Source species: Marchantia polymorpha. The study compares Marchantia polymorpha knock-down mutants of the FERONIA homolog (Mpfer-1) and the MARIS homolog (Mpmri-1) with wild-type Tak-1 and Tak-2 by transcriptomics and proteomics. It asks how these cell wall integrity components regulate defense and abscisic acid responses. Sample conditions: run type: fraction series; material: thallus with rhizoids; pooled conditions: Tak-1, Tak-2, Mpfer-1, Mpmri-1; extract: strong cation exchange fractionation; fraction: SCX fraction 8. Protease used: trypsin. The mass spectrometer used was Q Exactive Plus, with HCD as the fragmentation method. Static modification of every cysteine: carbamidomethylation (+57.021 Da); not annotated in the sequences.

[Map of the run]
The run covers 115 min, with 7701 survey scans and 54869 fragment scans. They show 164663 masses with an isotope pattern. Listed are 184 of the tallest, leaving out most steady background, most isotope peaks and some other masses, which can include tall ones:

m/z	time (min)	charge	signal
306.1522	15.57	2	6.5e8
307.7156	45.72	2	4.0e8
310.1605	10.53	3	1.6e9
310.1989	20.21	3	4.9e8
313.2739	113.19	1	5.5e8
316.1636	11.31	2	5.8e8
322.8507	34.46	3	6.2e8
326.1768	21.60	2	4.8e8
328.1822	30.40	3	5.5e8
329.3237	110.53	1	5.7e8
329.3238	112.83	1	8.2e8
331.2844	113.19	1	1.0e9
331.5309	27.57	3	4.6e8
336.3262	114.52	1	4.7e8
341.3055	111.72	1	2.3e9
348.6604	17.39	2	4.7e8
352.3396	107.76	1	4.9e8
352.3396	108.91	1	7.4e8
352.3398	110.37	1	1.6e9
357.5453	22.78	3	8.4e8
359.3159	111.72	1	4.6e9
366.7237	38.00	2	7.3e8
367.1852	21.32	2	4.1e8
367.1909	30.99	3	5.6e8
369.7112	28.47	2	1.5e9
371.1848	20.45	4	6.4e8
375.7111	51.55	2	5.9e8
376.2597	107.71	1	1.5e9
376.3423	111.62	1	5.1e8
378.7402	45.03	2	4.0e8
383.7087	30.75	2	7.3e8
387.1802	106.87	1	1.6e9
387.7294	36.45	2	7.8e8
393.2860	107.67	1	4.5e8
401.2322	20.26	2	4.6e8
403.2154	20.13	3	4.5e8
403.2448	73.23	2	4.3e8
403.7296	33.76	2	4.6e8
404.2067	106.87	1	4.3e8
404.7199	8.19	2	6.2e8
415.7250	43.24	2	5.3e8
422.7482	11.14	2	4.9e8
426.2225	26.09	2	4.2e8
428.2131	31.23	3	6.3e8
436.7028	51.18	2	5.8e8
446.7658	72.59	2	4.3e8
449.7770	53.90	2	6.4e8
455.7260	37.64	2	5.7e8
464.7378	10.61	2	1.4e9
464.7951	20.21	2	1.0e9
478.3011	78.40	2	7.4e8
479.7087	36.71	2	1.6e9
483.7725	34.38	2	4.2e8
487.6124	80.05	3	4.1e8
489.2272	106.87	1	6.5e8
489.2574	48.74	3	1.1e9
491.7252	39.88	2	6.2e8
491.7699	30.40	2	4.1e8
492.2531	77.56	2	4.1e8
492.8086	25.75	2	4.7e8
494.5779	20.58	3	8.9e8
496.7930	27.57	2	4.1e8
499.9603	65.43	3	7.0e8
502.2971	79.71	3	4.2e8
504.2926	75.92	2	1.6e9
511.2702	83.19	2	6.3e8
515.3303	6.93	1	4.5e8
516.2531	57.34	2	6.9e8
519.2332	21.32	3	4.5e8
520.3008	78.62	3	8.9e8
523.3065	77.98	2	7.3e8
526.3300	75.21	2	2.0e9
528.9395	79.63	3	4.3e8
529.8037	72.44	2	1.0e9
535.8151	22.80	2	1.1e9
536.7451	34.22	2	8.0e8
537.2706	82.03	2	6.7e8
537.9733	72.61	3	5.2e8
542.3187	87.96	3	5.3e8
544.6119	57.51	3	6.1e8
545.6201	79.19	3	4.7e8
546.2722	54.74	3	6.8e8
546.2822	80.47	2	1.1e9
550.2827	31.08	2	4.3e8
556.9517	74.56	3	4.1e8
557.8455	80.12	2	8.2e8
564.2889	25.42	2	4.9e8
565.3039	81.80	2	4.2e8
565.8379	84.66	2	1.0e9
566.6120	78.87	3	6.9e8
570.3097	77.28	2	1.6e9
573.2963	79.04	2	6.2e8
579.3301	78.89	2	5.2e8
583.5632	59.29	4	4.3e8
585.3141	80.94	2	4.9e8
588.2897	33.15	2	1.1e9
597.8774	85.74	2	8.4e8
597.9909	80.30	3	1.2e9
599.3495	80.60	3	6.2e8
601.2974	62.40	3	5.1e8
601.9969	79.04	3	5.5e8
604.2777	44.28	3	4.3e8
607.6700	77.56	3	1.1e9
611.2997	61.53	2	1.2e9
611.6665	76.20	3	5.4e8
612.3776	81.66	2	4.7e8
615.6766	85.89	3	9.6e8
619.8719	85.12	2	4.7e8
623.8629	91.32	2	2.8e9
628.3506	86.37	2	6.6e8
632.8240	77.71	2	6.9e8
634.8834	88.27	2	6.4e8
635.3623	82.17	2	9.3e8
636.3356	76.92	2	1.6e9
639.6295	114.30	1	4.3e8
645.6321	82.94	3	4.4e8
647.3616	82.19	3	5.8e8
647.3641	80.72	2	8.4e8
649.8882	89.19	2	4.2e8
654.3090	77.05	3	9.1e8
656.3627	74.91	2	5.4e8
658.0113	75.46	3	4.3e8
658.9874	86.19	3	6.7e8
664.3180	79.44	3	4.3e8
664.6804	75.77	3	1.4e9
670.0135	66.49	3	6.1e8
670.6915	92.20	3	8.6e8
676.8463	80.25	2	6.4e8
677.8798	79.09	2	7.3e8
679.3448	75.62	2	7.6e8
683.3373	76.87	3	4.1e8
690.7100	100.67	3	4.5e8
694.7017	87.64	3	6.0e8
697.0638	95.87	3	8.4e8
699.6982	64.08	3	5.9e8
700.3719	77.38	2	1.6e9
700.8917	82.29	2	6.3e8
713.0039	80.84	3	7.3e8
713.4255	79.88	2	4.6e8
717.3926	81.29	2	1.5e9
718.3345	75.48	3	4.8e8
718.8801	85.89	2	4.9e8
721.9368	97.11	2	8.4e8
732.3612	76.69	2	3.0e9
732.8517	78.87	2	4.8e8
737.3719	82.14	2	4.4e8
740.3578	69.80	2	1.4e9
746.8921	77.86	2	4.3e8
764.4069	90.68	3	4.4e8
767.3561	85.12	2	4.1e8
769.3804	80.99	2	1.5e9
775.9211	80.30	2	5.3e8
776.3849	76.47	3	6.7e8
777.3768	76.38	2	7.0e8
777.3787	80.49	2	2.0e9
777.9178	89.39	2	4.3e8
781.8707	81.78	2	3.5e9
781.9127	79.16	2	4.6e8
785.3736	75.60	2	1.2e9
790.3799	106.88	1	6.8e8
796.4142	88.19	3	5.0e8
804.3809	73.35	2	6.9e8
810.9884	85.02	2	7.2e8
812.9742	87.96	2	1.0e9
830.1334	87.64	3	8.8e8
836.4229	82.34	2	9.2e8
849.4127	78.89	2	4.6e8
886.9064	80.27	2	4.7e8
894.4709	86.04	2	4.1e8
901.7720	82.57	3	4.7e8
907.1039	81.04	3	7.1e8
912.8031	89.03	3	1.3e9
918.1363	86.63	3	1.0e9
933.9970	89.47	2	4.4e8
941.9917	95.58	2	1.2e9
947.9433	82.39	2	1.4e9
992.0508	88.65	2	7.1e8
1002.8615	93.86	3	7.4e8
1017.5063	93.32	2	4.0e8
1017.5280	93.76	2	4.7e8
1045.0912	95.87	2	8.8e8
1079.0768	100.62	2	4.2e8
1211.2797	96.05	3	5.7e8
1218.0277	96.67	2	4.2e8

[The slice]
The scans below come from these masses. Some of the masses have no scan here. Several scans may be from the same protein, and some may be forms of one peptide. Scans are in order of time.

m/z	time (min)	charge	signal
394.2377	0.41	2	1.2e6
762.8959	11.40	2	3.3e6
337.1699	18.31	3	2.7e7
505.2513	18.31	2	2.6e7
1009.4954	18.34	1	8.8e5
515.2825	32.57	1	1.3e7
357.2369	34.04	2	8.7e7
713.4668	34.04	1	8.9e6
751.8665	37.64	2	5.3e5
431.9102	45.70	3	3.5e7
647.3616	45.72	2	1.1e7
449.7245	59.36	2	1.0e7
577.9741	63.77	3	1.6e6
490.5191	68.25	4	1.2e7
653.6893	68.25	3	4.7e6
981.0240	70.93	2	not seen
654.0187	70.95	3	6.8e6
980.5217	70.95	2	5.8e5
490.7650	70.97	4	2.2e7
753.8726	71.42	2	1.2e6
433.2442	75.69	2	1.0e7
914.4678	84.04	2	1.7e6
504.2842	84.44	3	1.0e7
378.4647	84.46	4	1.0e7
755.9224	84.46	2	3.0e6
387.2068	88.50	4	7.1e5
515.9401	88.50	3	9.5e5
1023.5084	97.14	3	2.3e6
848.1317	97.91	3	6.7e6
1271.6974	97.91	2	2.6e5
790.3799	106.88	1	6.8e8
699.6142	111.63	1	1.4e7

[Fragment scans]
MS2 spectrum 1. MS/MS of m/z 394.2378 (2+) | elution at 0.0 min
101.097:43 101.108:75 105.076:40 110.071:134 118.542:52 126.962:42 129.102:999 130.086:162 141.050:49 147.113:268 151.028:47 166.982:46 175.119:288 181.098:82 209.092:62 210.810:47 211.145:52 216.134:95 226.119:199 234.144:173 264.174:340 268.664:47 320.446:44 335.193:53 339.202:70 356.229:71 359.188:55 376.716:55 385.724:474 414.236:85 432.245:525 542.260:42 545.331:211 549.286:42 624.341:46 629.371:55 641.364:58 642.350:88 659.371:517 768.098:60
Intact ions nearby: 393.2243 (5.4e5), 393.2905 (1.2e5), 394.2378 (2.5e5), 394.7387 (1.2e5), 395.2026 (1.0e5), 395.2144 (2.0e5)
Peak labels: y1-H2O 129.102; y4 432.245; y6 659.371; precursor-NH3++ 385.724; y1 147.113; y5 545.331; b2-NH3 226.119; y2 234.144; y1-NH3 130.086; y2-H2O 216.134; y6-NH3 642.350; y4-H2O 414.236; a1 101.108; b3 356.229; b3-NH3 339.202; b6 641.364; y3 335.193; int. LP 211.145; b5-H2O++ 268.664; b6-NH3 624.341
Rank 1: KNLPTSK (confident, 99%)
Source protein: Uricase (AXG93_1842s1110, A0A176WE49)

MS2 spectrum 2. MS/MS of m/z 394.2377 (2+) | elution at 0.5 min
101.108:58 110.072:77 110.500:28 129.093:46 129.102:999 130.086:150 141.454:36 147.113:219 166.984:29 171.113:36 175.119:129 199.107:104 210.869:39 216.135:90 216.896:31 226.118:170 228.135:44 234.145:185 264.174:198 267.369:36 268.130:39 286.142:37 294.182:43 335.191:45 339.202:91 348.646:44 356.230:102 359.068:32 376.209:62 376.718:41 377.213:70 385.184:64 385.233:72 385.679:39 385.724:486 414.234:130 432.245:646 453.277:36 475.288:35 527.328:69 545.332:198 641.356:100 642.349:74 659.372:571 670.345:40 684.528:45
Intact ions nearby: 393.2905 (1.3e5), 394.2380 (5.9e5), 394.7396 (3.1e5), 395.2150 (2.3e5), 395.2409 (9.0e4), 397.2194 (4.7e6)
The same precursor as scan 1. Recurring here: scan 1's b3, b6, y1, y2, y3, y4, y5 and y6.
Peak labels: y1-H2O 129.102; y4 432.245; y6 659.372; precursor-NH3++ 385.724; y1 147.113; y5 545.332; y2 234.145; b2-NH3 226.118; y1-NH3 130.086; y4-H2O 414.234; int. PT 199.107; b3 356.230; b6 641.356; b3-NH3 339.202; y2-H2O 216.135; y6-NH3 642.349; precursor-H2O++ 385.233; a1 101.108; y3 335.191; int. NL 228.135; int. PTS-H2O 268.130; int. PTS 286.142; b4 453.277; int. PT-CO 171.113
Rank 1: KNLPTSK (confident, 99%)
Source protein: Uricase (AXG93_1842s1110, A0A176WE49)

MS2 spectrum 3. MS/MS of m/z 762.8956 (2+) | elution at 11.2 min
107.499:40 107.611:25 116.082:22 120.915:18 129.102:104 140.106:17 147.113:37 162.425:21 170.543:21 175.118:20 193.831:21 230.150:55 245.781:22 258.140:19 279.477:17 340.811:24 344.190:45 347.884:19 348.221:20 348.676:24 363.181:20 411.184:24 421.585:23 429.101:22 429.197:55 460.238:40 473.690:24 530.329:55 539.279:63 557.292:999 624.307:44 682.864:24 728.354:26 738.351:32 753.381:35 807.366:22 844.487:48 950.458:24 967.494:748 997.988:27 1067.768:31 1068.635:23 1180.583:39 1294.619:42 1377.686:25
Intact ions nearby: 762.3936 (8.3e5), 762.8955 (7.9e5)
Peak labels: y5 557.292; b9 967.494; y1-H2O 129.102; y5-H2O 539.279; b2 230.150; b3 344.190; int. PARPSD 624.307; y12 1294.619; y4 460.238; y11 1180.583; y1 147.113; precursor-H2O++ 753.381; b13 1377.686; b9-NH3 950.458; int. PPSE 411.184; y3 363.181; y2-H2O 258.140
Rank 1: TKNPARPSDPPSEK as its M+1 isotope (probable, 90%)
Source protein: Lipoxygenase (LOX3, E5RS00)

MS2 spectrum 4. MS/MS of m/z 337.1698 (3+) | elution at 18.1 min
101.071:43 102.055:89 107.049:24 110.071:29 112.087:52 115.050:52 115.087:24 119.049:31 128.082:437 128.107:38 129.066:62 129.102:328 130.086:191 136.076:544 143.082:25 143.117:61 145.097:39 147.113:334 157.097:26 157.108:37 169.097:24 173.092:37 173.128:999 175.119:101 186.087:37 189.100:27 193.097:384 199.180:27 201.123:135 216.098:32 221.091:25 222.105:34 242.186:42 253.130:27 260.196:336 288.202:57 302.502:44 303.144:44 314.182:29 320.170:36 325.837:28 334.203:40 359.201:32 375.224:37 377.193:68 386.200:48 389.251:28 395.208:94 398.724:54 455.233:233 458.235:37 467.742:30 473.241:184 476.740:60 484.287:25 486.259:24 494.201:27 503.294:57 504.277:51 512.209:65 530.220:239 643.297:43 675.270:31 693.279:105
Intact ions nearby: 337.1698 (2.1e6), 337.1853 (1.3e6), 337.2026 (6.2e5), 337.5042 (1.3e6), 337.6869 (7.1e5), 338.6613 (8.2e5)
Peak labels: imm Y 136.076; a2 193.097; y2 260.196; y1 147.113; y1-H2O 129.102; int. REED 530.220; y1-NH3 130.086; y6++ 395.208; imm E 102.055; b3 377.193; y7++ 476.740; imm R-NH3 112.087; y6-H2O++ 386.200; y2-H2O 242.186; y3 375.224; b3++ 189.100; b2 221.091; y4-H2O 486.259
Rank 1: GYREEDLK (confident, 99%)
Source protein: Lipoxygenase (LOX3, E5RS00)

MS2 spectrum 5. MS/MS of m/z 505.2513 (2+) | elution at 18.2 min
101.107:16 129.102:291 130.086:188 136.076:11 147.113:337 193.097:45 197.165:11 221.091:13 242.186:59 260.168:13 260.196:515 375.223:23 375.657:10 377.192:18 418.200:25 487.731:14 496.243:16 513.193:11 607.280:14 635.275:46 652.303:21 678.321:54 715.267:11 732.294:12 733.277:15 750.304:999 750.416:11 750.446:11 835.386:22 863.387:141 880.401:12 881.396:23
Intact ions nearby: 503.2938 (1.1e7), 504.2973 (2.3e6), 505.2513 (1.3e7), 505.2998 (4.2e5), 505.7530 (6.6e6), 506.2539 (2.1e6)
Same neutral mass as scan 4, in a different charge state and at about the same time. The peaks in common include that scan's b2, b3, y1, y2 and y3.
Peak labels: b6 750.304; y2 260.196; y1 147.113; y1-H2O 129.102; y1-NH3 130.086; b7 863.387; y2-H2O 242.186; b5 635.275; a2 193.097; y3 375.223; b3 377.192; imm K 101.107; precursor-H2O++ 496.243; b6-NH3 733.277; a5 607.280; b2 221.091; b6-H2O 732.294; imm Y 136.076; b6++ 375.657
Rank 1: GYREEDLK (confident, 99%)
Source protein: Lipoxygenase (LOX3, E5RS00)

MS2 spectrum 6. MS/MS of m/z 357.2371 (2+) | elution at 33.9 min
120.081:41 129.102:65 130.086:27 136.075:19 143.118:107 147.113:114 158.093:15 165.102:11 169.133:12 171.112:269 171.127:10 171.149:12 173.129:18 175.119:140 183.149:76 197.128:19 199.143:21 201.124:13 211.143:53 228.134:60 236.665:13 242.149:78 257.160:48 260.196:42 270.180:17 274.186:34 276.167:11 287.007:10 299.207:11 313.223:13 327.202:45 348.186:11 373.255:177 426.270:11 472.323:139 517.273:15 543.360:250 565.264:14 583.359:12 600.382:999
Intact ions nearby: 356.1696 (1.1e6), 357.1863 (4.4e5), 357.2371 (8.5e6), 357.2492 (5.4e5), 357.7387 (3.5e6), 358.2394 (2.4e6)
Peak labels: y6 600.382; b2 171.112; y5 543.360; y3 373.255; y1 175.119; y4 472.323; a2 143.118; b3 242.149; int. GAV 228.134; y2-NH3 257.160; int. GAVV 327.202; y2 274.186; int. VV 199.143; int. AVV 270.180; y1-NH3 158.093; y4++ 236.665; y6-NH3 583.359; int. VV-CO 171.149
Rank 1: IGAVVVR (confident, 98%)
Source protein: Lipoxygenase (LOX3, E5RS00)

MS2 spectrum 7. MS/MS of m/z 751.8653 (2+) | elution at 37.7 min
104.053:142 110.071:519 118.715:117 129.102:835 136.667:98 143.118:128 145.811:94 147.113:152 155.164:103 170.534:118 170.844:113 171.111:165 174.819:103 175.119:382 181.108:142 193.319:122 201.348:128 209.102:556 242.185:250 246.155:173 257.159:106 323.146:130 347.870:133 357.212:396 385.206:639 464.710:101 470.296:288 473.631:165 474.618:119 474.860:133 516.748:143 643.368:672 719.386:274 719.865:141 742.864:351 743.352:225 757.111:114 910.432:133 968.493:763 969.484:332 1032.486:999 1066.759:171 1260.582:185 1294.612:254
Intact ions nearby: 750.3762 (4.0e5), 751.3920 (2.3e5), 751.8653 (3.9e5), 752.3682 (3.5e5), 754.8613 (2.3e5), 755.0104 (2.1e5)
Peak labels: -
Rank 1: not identified

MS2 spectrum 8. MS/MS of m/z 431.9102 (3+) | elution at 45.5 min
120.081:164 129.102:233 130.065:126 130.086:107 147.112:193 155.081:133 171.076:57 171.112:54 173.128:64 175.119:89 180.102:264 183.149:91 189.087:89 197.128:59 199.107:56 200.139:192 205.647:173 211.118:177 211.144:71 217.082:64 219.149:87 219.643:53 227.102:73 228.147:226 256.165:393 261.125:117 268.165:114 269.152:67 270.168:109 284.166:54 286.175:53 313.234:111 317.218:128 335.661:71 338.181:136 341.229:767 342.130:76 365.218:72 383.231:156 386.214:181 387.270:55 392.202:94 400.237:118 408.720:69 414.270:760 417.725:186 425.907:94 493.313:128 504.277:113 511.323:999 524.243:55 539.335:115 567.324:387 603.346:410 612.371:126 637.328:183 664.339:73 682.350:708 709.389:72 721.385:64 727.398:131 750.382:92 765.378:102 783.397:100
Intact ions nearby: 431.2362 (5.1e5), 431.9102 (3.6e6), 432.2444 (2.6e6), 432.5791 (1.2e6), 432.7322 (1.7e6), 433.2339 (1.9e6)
Peak labels: y5 511.323; b3 341.229; y4 414.270; b6 682.350; y5++ 256.165; b5 567.324; y1-H2O 129.102; b2 228.147; y1 147.112; b2-NH3 211.118; int. PG 155.081; y7 727.398; y3 317.218; y6 612.371; int. PGL 268.165; a3 313.234; y1-NH3 130.086; b7 783.397; precursor-H2O+++ 425.907; b7++ 392.202; int. LP-CO 183.149; int. DT-CO 189.087; int. PED 342.130; b6-H2O 664.339; int. PE 227.102; int. PPGL 365.218; y7-H2O 709.389; int. LP 211.144; int. DT 217.082; int. TP 199.107; int. GL 171.112; b5++ 284.166; b4++ 219.643
Rank 1: ARLPEDTPPGLK (confident, 99%)
Source protein: Lipoxygenase (LOX3, E5RS00)

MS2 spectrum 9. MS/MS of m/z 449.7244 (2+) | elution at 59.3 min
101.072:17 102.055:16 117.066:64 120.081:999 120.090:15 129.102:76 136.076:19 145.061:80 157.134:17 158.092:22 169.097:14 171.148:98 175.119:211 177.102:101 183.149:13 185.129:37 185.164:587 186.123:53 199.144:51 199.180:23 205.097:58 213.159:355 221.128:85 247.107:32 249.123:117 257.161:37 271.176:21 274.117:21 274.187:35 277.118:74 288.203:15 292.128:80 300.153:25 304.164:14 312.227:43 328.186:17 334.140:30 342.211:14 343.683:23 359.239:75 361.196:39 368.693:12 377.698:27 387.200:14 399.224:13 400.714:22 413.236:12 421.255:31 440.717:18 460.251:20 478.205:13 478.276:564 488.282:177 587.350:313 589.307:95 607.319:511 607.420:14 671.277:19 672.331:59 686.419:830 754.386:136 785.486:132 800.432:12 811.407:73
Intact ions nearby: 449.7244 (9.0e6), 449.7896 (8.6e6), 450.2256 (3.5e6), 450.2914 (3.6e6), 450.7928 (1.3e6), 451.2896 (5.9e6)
Peak labels: imm F 120.081; y4 478.276; y5 607.319; y1 175.119; y6 754.386; int. FE-CO 249.123; int. GF-CO 177.102; y5-H2O 589.307; b3 292.128; b2 145.061; int. FE 277.118; y7 811.407; a2 117.066; int. GF 205.097; y2-NH3 257.161; y2 274.187; y3 421.255; int. GFE 334.140; y6++ 377.698; y1-NH3 158.092; b3-H2O 274.117; precursor-H2O++ 440.717; imm E 102.055; y5++ 304.164; y6-H2O++ 368.693
Rank 1: SGFEGFVR (confident, 99%)
Source protein: Uricase (AXG93_1842s1110, A0A176WE49)
Likely also present: IVVVEAIR [z=2] - b2 213.159; y2 288.203; b3 312.227; y3 359.239; y4 488.282; y5 587.350; y6 686.419; y7 785.486

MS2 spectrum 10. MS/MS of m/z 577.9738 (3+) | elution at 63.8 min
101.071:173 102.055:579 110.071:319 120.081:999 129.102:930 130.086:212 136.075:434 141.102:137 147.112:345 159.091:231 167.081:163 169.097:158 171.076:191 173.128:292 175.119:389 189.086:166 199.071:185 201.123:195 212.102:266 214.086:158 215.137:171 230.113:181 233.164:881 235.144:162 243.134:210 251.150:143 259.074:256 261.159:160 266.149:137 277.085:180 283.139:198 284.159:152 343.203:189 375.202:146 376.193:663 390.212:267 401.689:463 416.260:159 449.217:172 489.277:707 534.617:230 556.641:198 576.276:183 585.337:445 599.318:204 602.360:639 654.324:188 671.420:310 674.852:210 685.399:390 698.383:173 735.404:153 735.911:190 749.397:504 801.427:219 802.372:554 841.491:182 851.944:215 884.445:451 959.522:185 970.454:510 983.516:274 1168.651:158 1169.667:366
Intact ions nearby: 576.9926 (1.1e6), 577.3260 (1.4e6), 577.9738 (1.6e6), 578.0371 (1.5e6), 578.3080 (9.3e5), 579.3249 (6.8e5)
Peak labels: y4 489.277; y3 376.193; y5 602.360; imm E 102.055; y6 749.397; b8 884.445; y5-NH3 585.337; y6-CH4SO 685.399; y1 175.119; b9 983.516; b5 599.318; precursor-CH4SO+++ 556.641; y6-CH4SO++ 343.203; y8-CH4SO 841.491; b6 698.383; imm Q 101.071; y6++ 375.202
Rank 1: KDQVQVEGVM[Oxidation]LISNR (confident, 99%)
Source protein: Lipoxygenase (LOX3, E5RS00)

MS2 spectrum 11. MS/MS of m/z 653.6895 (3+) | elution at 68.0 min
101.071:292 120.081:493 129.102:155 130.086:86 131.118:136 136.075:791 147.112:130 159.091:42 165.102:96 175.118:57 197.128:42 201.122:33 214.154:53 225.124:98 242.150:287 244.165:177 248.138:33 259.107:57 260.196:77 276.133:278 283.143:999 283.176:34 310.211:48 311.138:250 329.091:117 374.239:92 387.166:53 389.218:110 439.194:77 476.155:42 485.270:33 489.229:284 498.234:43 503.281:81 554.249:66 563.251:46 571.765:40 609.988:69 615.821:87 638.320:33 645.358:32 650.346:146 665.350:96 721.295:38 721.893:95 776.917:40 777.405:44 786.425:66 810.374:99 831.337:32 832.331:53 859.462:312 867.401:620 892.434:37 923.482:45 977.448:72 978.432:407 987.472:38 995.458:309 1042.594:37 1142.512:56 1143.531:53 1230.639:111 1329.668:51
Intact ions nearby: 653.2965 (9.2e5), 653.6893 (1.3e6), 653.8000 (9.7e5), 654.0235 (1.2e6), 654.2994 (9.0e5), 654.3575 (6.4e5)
Peak labels: imm F 120.081; y15++ 859.462; imm Q 101.071; b2 242.150; y2 244.165; y1-H2O 129.102; y1 147.112; y11 1230.639; b3 389.218; b2-NH3 225.124; y12++ 665.350; y13++ 721.893; y11++ 615.821; y1-NH3 130.086; a2 214.154; y16++ 923.482; y14-NH3++ 777.405; y14-H2O++ 776.917; int. GKP 283.176
Rank 1: IQFQLVSEDLDKNGKPK (confident, 99%)
Source protein: Lipoxygenase (LOX3, E5RS00)

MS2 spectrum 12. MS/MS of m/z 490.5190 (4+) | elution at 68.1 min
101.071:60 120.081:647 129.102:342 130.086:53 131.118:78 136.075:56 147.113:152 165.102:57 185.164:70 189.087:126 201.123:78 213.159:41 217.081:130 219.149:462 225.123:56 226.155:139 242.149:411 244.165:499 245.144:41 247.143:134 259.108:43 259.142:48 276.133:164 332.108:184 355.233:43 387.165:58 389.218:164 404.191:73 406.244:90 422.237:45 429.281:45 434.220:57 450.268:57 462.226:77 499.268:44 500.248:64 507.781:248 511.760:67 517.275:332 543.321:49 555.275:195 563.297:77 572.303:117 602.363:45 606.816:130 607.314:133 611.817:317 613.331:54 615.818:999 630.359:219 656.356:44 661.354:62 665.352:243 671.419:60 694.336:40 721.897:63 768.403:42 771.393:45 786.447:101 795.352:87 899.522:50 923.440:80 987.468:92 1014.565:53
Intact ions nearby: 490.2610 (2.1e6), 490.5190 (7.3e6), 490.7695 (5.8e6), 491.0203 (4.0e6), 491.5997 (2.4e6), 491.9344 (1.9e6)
The same neutral mass as scan 11, at another charge and at about the same time. The peaks in common include that scan's b2, b3, y1, y2, y11++, y12++ and y13++.
Peak labels: y11++ 615.818; imm F 120.081; y2 244.165; b2 242.149; y1-H2O 129.102; b4 517.275; y9++ 507.781; y12++ 665.352; b5 630.359; int. SED 332.108; b3 389.218; int. QF 276.133; y1 147.113; y2-H2O 226.155; y11-H2O++ isotope 607.314; y11-H2O++ 606.816; int. SE 217.081; int. SE-CO 189.087; y10++ 572.303; y7 786.447; y10-H2O++ 563.297; int. QFQ 404.191; int. LV-CO 185.164; b4-NH3 500.248; y13++ 721.897; y6 671.419; imm Q 101.071; y8++ 450.268; b2-NH3 225.123; b5-NH3 613.331; y9 1014.565; y1-NH3 130.086; y8 899.522; y5 543.321; a5 602.363; y4 429.281; b4-H2O 499.268; y3-NH3 355.233; int. LV 213.159
Rank 1: IQFQLVSEDLDKNGKPK (confident, 99%)
Source protein: Lipoxygenase (LOX3, E5RS00)

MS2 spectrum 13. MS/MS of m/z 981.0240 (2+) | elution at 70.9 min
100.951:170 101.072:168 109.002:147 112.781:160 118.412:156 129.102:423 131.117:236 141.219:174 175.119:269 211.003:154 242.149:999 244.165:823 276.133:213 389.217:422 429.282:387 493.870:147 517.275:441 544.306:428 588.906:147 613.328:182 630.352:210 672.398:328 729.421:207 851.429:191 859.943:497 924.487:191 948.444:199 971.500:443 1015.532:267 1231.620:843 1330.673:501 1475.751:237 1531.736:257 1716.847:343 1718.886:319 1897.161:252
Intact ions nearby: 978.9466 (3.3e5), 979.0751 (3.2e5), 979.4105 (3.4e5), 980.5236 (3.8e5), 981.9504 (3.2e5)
Peak labels: b2 242.149; y11 1231.620; y2 244.165; y12 1330.673; y15++ 859.943; precursor-H2O++ 971.500; b4 517.275; y5 544.306; y1-H2O 129.102; b3 389.217; y4 429.282; b15 1716.847; y6 672.398; y15 1718.886; y9 1015.532; b13 1531.736; int. QF 276.133; b5 630.352; b6 729.421; y15-NH3++ 851.429; b5-NH3 613.328; imm Q 101.072
Rank 1: IQFQLVSEDLDKN[Deamidated]GKPK as its M+1 isotope (probable, 85%)
Source protein: Lipoxygenase (LOX3, E5RS00)

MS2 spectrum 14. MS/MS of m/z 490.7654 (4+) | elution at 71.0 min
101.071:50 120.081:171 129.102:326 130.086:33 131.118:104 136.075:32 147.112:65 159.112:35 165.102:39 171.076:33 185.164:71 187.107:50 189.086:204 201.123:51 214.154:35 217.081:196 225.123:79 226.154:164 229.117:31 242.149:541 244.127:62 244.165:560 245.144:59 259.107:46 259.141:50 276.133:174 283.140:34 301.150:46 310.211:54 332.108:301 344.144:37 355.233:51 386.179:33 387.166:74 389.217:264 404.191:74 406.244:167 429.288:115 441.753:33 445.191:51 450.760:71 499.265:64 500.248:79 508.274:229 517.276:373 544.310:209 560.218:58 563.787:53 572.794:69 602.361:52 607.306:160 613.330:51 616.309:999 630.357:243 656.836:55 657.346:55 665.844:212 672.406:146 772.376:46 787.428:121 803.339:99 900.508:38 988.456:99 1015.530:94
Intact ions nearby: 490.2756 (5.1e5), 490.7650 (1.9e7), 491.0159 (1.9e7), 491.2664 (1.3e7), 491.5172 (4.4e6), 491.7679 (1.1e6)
Relative to scan 12, this peptide measures about 0.99 Da heavier. Recurring here: scan 12's b2, b3, b4, b5, y1 and y2. Moved by the same mass, divided by the ion's charge: that scan's y5 to 544.310, y6 to 672.406, y7 to 787.428, y8 to 900.508, y8++ to 450.760.
Peak labels: y11++ 616.309; y2 244.165; b2 242.149; b4 517.276; y1-H2O 129.102; int. SED 332.108; b3 389.217; b5 630.357; y9++ 508.274; y12++ 665.844; y5 544.310; int. SE-CO 189.086; int. SE 217.081; int. QF 276.133; imm F 120.081; y2-H2O 226.154; y11-H2O++ 607.306; y6 672.406; y7 787.428; y9 1015.530; b4-NH3 500.248; b2-NH3 225.123; int. QFQ 404.191; y8++ 450.760; y10++ 572.794; y1 147.112; b4-H2O 499.265; int. DK 244.127; y12-H2O++ 656.836; y10-H2O++ 563.787; a5 602.361; int. DL-CO 201.123; int. SEDL 445.191; b5-NH3 613.330; y3-NH3 355.233; imm Q 101.071; int. VS 187.107; int. KN[Deamidated]G 301.150; y8 900.508; int. DLD 344.144; a2 214.154; int. VS-CO 159.112; y1-NH3 130.086; y8-H2O++ 441.753; int. DL 229.117
Rank 1: IQFQLVSEDLDKN[Deamidated]GKPK (confident, 98%)
Source protein: Lipoxygenase (LOX3, E5RS00)

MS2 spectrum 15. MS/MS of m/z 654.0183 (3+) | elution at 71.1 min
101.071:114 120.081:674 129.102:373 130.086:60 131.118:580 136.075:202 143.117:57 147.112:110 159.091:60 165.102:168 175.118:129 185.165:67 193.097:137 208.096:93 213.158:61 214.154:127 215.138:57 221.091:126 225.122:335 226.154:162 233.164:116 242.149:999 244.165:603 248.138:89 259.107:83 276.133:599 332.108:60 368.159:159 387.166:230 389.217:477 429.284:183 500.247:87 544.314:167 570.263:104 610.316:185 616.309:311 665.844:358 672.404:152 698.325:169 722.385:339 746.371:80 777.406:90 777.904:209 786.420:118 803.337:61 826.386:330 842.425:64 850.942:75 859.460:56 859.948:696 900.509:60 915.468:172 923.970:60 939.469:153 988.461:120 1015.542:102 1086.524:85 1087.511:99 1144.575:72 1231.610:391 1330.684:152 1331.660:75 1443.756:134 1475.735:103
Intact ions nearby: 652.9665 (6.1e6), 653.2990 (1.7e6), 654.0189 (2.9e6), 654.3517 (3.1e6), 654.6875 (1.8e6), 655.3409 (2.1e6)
Same neutral mass as scan 14, at another charge and at about the same time. Recurring here: that scan's y1, y2, y5, y6, y8, y9, y11++ and y12++.
Peak labels: b2 242.149; y15++ 859.948; imm F 120.081; y2 244.165; int. QF 276.133; b3 389.217; y11 1231.610; y1-H2O 129.102; y12++ 665.844; y13++ 722.385; b2-NH3 225.122; y11++ 616.309; y14-NH3++ 777.904; y4 429.284; y16-NH3++ 915.468; y5 544.314; y2-H2O 226.154; y6 672.404; y12 1330.684; y13 1443.756; a2 214.154; y14++ 786.420; imm Q 101.071; y1 147.112; y9 1015.542; y14-H2O++ 777.406; int. QF-CO 248.138; b4-NH3 500.247; y15-H2O++ 850.942; y10 1144.575; int. LV-CO 185.165; int. LV 213.158; y8 900.509; y16++ 923.970; int. SED 332.108; y1-NH3 130.086
Rank 1: IQFQLVSEDLDKN[Deamidated]GKPK (confident, 99%)
Source protein: Lipoxygenase (LOX3, E5RS00)

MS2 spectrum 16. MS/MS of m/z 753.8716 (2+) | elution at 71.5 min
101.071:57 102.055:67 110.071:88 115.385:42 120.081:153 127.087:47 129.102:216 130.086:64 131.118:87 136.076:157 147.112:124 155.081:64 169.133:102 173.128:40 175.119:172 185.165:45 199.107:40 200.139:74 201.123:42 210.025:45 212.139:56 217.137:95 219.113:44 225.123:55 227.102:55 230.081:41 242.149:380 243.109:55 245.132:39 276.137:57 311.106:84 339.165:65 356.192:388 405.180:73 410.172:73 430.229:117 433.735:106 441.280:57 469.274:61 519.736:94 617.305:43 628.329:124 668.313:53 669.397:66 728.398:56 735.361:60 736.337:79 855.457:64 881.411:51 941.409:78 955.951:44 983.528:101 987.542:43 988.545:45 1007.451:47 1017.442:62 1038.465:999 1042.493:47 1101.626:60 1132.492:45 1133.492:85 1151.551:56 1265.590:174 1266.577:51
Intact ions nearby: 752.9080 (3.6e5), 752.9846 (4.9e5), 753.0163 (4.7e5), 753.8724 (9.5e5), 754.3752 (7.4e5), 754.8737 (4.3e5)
Peak labels: y10 1038.465; b3 356.192; b2 242.149; y12 1265.590; y1 175.119; imm F 120.081; y10++ 519.736; y9 941.409; imm E 102.055; b3-NH3 339.165; int. PG 155.081; b4 469.274; a4 441.280; imm Q 101.071; y11 1151.551; int. QN 243.109; b2-NH3 225.123; y6 668.313; int. PG-CO 127.087
Rank 1: LQNLPGSEMGGFTR (probable, 90%)
Source protein: Hydroxyproline O-arabinosyltransferase-like domain-containing protein (AXG93_4831s1340, A0A176W9L2)

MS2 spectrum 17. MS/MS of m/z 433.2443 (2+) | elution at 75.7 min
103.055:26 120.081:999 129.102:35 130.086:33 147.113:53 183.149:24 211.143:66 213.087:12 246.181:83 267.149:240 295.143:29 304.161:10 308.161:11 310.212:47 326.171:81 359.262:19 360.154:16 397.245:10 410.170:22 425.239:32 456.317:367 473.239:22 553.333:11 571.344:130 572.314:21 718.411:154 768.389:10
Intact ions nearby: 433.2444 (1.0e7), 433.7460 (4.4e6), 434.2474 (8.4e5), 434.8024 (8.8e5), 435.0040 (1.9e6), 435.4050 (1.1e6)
Peak labels: imm F 120.081; y4 456.317; a2 267.149; y6 718.411; y5 571.344; y2 246.181; int. DPL 326.171; int. PL 211.143; y1 147.113; int. PLV 310.212; y1-H2O 129.102; y1-NH3 130.086; int. DPLV 425.239; b2 295.143; int. PL-CO 183.149; b3 410.170; int. FDPL 473.239; y3 359.262; int. FDP 360.154; int. DP 213.087; y5-H2O 553.333
Rank 1: FFDPLVK (confident, 99%)
Source protein: Hydroxyproline O-arabinosyltransferase-like domain-containing protein (AXG93_4831s1340, A0A176W9L2)

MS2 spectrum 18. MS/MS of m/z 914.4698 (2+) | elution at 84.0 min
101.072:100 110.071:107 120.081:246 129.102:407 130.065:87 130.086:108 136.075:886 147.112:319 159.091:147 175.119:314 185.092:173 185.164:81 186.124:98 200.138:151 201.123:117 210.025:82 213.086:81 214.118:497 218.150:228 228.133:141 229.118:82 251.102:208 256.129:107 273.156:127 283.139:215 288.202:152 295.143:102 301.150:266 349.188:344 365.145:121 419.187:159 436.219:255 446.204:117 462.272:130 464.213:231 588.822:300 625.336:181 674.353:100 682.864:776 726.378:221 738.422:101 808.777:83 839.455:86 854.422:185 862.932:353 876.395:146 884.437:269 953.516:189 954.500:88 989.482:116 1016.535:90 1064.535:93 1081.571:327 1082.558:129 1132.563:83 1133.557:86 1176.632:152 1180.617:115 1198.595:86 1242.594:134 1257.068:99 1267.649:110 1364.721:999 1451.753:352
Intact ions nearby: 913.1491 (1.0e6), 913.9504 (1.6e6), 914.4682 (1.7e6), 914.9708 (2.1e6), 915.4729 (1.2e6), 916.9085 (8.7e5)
Peak labels: y12 1364.721; imm Y 136.075; y12++ 682.864; b3 214.118; y1-H2O 129.102; y13 1451.753; y3 349.188; y9 1081.571; y1 147.112; a5 436.219; b5 464.213; y2 218.150; y13++ 726.378; int. YS 251.102; y8 953.516; y5 625.336; int. SP 185.092; y2-H2O 200.138; int. VQ 228.133; y4 462.272; y2-NH3 201.123; b5-H2O 446.204; y1-NH3 130.086; y6 738.422; imm Q 101.072; y12-NH3++ 674.353; a3 186.124; y9-NH3 1064.535; y7 839.455
Rank 1: GGVYSPSVQNTLYLMAK (confident, 99%)
Source protein: Uricase (AXG93_1842s1110, A0A176WE49)

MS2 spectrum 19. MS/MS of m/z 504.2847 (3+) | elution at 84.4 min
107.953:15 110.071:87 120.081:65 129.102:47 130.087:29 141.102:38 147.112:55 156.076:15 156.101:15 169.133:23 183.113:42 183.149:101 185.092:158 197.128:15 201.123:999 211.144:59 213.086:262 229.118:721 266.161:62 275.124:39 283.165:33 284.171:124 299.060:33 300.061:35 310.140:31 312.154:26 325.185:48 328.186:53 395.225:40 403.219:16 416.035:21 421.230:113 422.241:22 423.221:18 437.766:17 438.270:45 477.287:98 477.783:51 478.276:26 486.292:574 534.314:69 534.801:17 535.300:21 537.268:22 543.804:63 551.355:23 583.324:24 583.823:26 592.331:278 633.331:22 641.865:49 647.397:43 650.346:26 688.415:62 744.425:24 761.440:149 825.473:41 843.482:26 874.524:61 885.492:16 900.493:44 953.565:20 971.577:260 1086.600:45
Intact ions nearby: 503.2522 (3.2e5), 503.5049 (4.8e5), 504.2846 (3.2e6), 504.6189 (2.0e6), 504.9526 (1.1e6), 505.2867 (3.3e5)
Peak labels: a2 201.123; b2 229.118; y8++ 486.292; y10++ 592.331; int. PD 213.086; y8 971.577; int. PD-CO 185.092; y6 761.440; y2 284.171; y3 421.230; int. PL-CO 183.149; imm H 110.071; y4 534.314; y9++ 543.804; y2-H2O 266.161; int. PLNLLH 688.415; y7 874.524; int. PL 211.144; y1 147.112; b3 328.186; y8-NH3++ 477.783; y11++ 641.865; int. PLN 325.185; y1-H2O 129.102; y9 1086.600; int. PLNL 438.270; y5 647.397; y10+++ 395.225; int. HH 275.124; int. PDP 310.140; y1-NH3 130.087; int. NLLH 478.276; y10-NH3++ 583.823; int. VPD 312.154; int. PDPLNL 650.346; y10-H2O++ 583.324; int. VP-CO 169.133; int. PLNLL 551.355; int. PDPLN 537.268; y9-H2O++ isotope 535.300; int. PDPL 423.221; y7++ 437.766; y9-H2O++ 534.801; y3-H2O 403.219; int. VP 197.128
Rank 1: DLVPDPLNLLHHK (confident, 99%)
Source protein: Lipoxygenase (LOX3, E5RS00)

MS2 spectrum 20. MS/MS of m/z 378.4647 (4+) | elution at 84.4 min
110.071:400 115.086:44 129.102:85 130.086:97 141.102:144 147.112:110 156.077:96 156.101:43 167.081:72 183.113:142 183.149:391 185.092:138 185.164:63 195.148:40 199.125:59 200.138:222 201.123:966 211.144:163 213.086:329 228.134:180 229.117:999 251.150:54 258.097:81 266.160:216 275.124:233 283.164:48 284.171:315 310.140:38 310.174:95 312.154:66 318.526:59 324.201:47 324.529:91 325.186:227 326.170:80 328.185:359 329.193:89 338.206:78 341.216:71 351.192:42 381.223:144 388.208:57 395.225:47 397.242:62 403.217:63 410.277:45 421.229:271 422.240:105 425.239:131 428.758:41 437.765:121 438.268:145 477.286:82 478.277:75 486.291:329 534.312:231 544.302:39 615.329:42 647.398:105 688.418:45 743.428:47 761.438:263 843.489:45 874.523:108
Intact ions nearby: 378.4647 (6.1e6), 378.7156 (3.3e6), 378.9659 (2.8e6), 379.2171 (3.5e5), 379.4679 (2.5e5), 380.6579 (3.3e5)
The same neutral mass as scan 19, in a different charge state and at about the same time. The peaks in common include scan 19's y3, y4, y5, y6, y7, y7++, y8++ and y10+++.
Peak labels: b2 229.117; a2 201.123; imm H 110.071; int. PL-CO 183.149; b3 328.185; int. PD 213.086; y8++ 486.291; y2 284.171; y3 421.229; y6 761.438; int. HH 275.124; y4 534.312; int. PLN 325.186; int. LN-CO 200.138; y2-H2O 266.160; int. LN 228.134; int. PL 211.144; int. PLNL 438.268; y6++ 381.223; int. PD-CO 185.092; b4 425.239; y7++ 437.765; y1 147.112; y7 874.523; y5 647.398; y1-NH3 130.086; b3-H2O 310.174; y8+++ 324.529; y1-H2O 129.102; int. DPL 326.170; int. NLLH 478.277; int. LNL 341.216; int. VPD 312.154; y3-H2O 403.217; a4 397.242; int. LHH 388.208; int. LH 251.150; y5++ 324.201; y10+++ 395.225; int. PDP 310.140
Rank 1: DLVPDPLNLLHHK (confident, 99%)
Source protein: Lipoxygenase (LOX3, E5RS00)

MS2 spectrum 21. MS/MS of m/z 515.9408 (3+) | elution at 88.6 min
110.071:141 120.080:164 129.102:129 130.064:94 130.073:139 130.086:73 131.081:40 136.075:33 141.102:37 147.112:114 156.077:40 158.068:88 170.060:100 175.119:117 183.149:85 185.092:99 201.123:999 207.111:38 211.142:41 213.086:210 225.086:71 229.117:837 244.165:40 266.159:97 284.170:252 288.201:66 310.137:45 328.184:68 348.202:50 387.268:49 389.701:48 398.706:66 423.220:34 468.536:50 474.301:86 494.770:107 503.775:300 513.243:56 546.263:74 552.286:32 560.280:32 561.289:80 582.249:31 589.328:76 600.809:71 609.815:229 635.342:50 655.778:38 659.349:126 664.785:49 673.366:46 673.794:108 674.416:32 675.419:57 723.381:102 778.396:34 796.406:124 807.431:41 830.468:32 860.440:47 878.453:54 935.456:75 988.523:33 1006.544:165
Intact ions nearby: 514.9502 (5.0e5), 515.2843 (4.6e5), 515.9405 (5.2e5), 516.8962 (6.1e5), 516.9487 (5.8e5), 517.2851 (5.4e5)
Peak labels: a2 201.123; b2 229.117; y8++ 503.775; y2 284.170; y10++ 609.815; int. PD 213.086; y8 1006.544; imm F 120.080; imm H 110.071; y1-H2O 129.102; y5 659.349; y6 796.406; y1 147.112; y8-H2O++ 494.770; int. PLHLFD 723.381; int. PD-CO 185.092; y2-H2O 266.159; int. PL-CO 183.149; y9++ 561.289; y4 546.263; y1-NH3 130.086; y10-H2O++ 600.809; b3 328.184; y6++ 398.706; int. HLFD 513.243; int. PLH 348.202; y6-H2O++ 389.701; int. PDPLHL 673.366; int. PDP 310.137; int. PL 211.142; y6-H2O 778.396; int. PDPL 423.220; y8-H2O 988.523; y9-H2O++ 552.286; int. PDPLH 560.280
Rank 1: DLVPDPLHLFDHK (confident, 99%)
Source protein: a variant or close relative of Lipoxygenase (LOX3, E5RS00)

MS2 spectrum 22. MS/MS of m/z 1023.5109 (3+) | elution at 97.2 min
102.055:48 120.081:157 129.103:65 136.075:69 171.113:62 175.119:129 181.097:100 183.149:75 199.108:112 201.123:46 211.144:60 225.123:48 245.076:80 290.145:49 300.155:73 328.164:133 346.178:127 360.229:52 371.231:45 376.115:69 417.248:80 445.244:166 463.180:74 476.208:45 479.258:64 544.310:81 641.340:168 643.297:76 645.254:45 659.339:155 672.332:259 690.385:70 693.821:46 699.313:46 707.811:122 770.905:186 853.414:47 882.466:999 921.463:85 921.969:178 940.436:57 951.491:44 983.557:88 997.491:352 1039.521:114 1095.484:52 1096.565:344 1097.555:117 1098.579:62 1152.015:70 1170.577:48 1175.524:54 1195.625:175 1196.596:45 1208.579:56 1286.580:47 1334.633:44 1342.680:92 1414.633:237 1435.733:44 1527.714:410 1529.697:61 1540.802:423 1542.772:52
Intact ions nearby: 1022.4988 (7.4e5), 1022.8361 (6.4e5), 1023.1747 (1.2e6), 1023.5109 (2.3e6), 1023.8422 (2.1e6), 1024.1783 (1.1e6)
Peak labels: y8 882.466; y14 1540.802; b14 1527.714; y9 997.491; y10 1096.565; y6 672.332; b13 1414.633; y14++ 770.905; y11 1195.625; b6 641.340; int. PTFV 445.244; imm F 120.081; int. PTFVVD 659.339; int. PTF-H2O 328.164; y1 175.119; int. PTF 346.178; b13++ 707.811; b10 1039.521; int. PT 199.108; int. PT-H2O 181.097; y12 1342.680; int. PTFVV 544.310; int. DE 245.076; b12++ 643.297; int. IP-CO 183.149; int. MDE 376.115; int. PT-CO 171.113; int. IP 211.144; b9 940.436; y2 290.145; b11 1170.577; imm E 102.055; b8 853.414; int. PDSVMD 645.254; y4 476.208
Rank 1: VLHSGFPDSVMDEIPTFVVDPLPVGEDR as its M+1 isotope (confident, 99%)
Source protein: Hydroxyproline O-arabinosyltransferase-like domain-containing protein (AXG93_4831s1340, A0A176W9L2)

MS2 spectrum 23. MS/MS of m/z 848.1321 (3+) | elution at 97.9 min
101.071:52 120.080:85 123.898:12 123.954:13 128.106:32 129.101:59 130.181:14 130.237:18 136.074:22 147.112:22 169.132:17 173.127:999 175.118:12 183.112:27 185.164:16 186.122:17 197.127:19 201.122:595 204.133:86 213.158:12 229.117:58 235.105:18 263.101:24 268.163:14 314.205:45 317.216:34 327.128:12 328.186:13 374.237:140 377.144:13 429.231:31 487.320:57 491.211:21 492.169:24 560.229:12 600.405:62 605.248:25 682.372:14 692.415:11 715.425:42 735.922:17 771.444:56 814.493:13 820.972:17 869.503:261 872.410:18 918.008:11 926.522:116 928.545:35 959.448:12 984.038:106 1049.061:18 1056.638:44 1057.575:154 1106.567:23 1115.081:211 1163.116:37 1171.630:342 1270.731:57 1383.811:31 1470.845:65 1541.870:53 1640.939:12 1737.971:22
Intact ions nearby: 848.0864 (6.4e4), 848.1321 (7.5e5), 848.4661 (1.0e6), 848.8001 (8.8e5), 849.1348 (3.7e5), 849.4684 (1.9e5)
Peak labels: a2 173.127; b2 201.122; y22++ 1171.630; y17++ 869.503; y21++ 1115.081; y20++ 1057.575; y4 374.237; y18++ 926.522; y19++ 984.038; y2 204.133; imm F 120.080; y14 1470.845; y6 600.405; y1-H2O 129.101; int. LD 229.117; y12 1270.731; y5 487.320; y15++ 771.444; y15 1541.870; b3 314.205; y10 1056.638; y7 715.425; y22-NH3++ 1163.116; y9 928.545; y3 317.216; b4 429.231; y13 1383.811; b2-H2O 183.112; int. DFDN 492.169; int. DF 263.101; y21-NH3++ 1106.567; y1 147.112; int. LDFD 491.211; int. PV 197.127; int. DF-CO 235.105; y20-NH3++ 1049.061; y16++ 820.972; int. PV-CO 169.132; y2-H2O 186.122; y14++ 735.922; int. VL-CO 185.164; int. PVA 268.163; y8 814.493; int. FDN 377.144; int. VLD 328.186; int. VL 213.158; int. DNP 327.128; y16 1640.939; y18-NH3++ 918.008; y13++ 692.415
Rank 1: TVLDFDNPVASLVDKNVDLLGLGK (confident, 99%)
Source protein: Lipoxygenase (LOX3, E5RS00)

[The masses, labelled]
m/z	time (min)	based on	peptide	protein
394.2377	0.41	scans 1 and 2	KNLPTSK	Uricase (A0A176WE49)
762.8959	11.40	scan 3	TKNPARPSDPPSEK as its M+1 isotope	LOX3
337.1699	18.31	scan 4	GYREEDLK	LOX3
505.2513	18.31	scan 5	GYREEDLK	LOX3
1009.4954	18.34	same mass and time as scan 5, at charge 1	GYREEDLK	LOX3
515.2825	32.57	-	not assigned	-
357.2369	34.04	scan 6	IGAVVVR	LOX3
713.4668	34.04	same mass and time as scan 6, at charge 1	IGAVVVR	LOX3
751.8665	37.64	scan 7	not assigned	-
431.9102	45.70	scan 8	ARLPEDTPPGLK	LOX3
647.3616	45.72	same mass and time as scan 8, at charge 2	ARLPEDTPPGLK	LOX3
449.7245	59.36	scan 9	SGFEGFVR	Uricase (A0A176WE49)
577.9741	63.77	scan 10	KDQVQVEGVM[Oxidation]LISNR	LOX3
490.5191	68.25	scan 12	IQFQLVSEDLDKNGKPK	LOX3
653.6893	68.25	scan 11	IQFQLVSEDLDKNGKPK	LOX3
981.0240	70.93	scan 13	IQFQLVSEDLDKN[Deamidated]GKPK as its M+1 isotope	LOX3
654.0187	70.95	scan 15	IQFQLVSEDLDKN[Deamidated]GKPK	LOX3
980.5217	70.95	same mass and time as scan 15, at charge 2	IQFQLVSEDLDKN[Deamidated]GKPK	LOX3
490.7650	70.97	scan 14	IQFQLVSEDLDKN[Deamidated]GKPK	LOX3
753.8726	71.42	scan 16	LQNLPGSEMGGFTR	Hydroxyproline O-arabinosyltransferase-like domain-containing protein (A0A176W9L2)
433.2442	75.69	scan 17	FFDPLVK	Hydroxyproline O-arabinosyltransferase-like domain-containing protein (A0A176W9L2)
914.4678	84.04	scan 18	GGVYSPSVQNTLYLMAK	Uricase (A0A176WE49)
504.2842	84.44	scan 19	DLVPDPLNLLHHK	LOX3
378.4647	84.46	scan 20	DLVPDPLNLLHHK	LOX3
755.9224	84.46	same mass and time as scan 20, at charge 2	DLVPDPLNLLHHK	LOX3
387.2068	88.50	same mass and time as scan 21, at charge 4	DLVPDPLHLFDHK	a variant or close relative of LOX3
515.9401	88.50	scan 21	DLVPDPLHLFDHK	a variant or close relative of LOX3
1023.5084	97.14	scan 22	VLHSGFPDSVMDEIPTFVVDPLPVGEDR as its M+1 isotope	Hydroxyproline O-arabinosyltransferase-like domain-containing protein (A0A176W9L2)
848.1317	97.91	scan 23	TVLDFDNPVASLVDKNVDLLGLGK	LOX3
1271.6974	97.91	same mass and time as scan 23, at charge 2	TVLDFDNPVASLVDKNVDLLGLGK	LOX3
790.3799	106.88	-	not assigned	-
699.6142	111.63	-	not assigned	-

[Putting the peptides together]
- Scans 1, 2, 9 and 18: 3 peptides of Uricase (AXG93_1842s1110, A0A176WE49). These scans cover residues 163-170, 222-238 and 293-299 of its 300 residues.
- Scans 3, 4, 5, 6, 8, 10, 11, 12, 13, 14, 15, 19, 20, 21 and 23: 9 peptides of Lipoxygenase (LOX3, E5RS00) or of its close relatives.
- Scans 16, 17 and 22: 3 peptides of Hydroxyproline O-arabinosyltransferase-like domain-containing protein (AXG93_4831s1340, A0A176W9L2). These scans cover residues 48-54 and 95-136 of its 378 residues.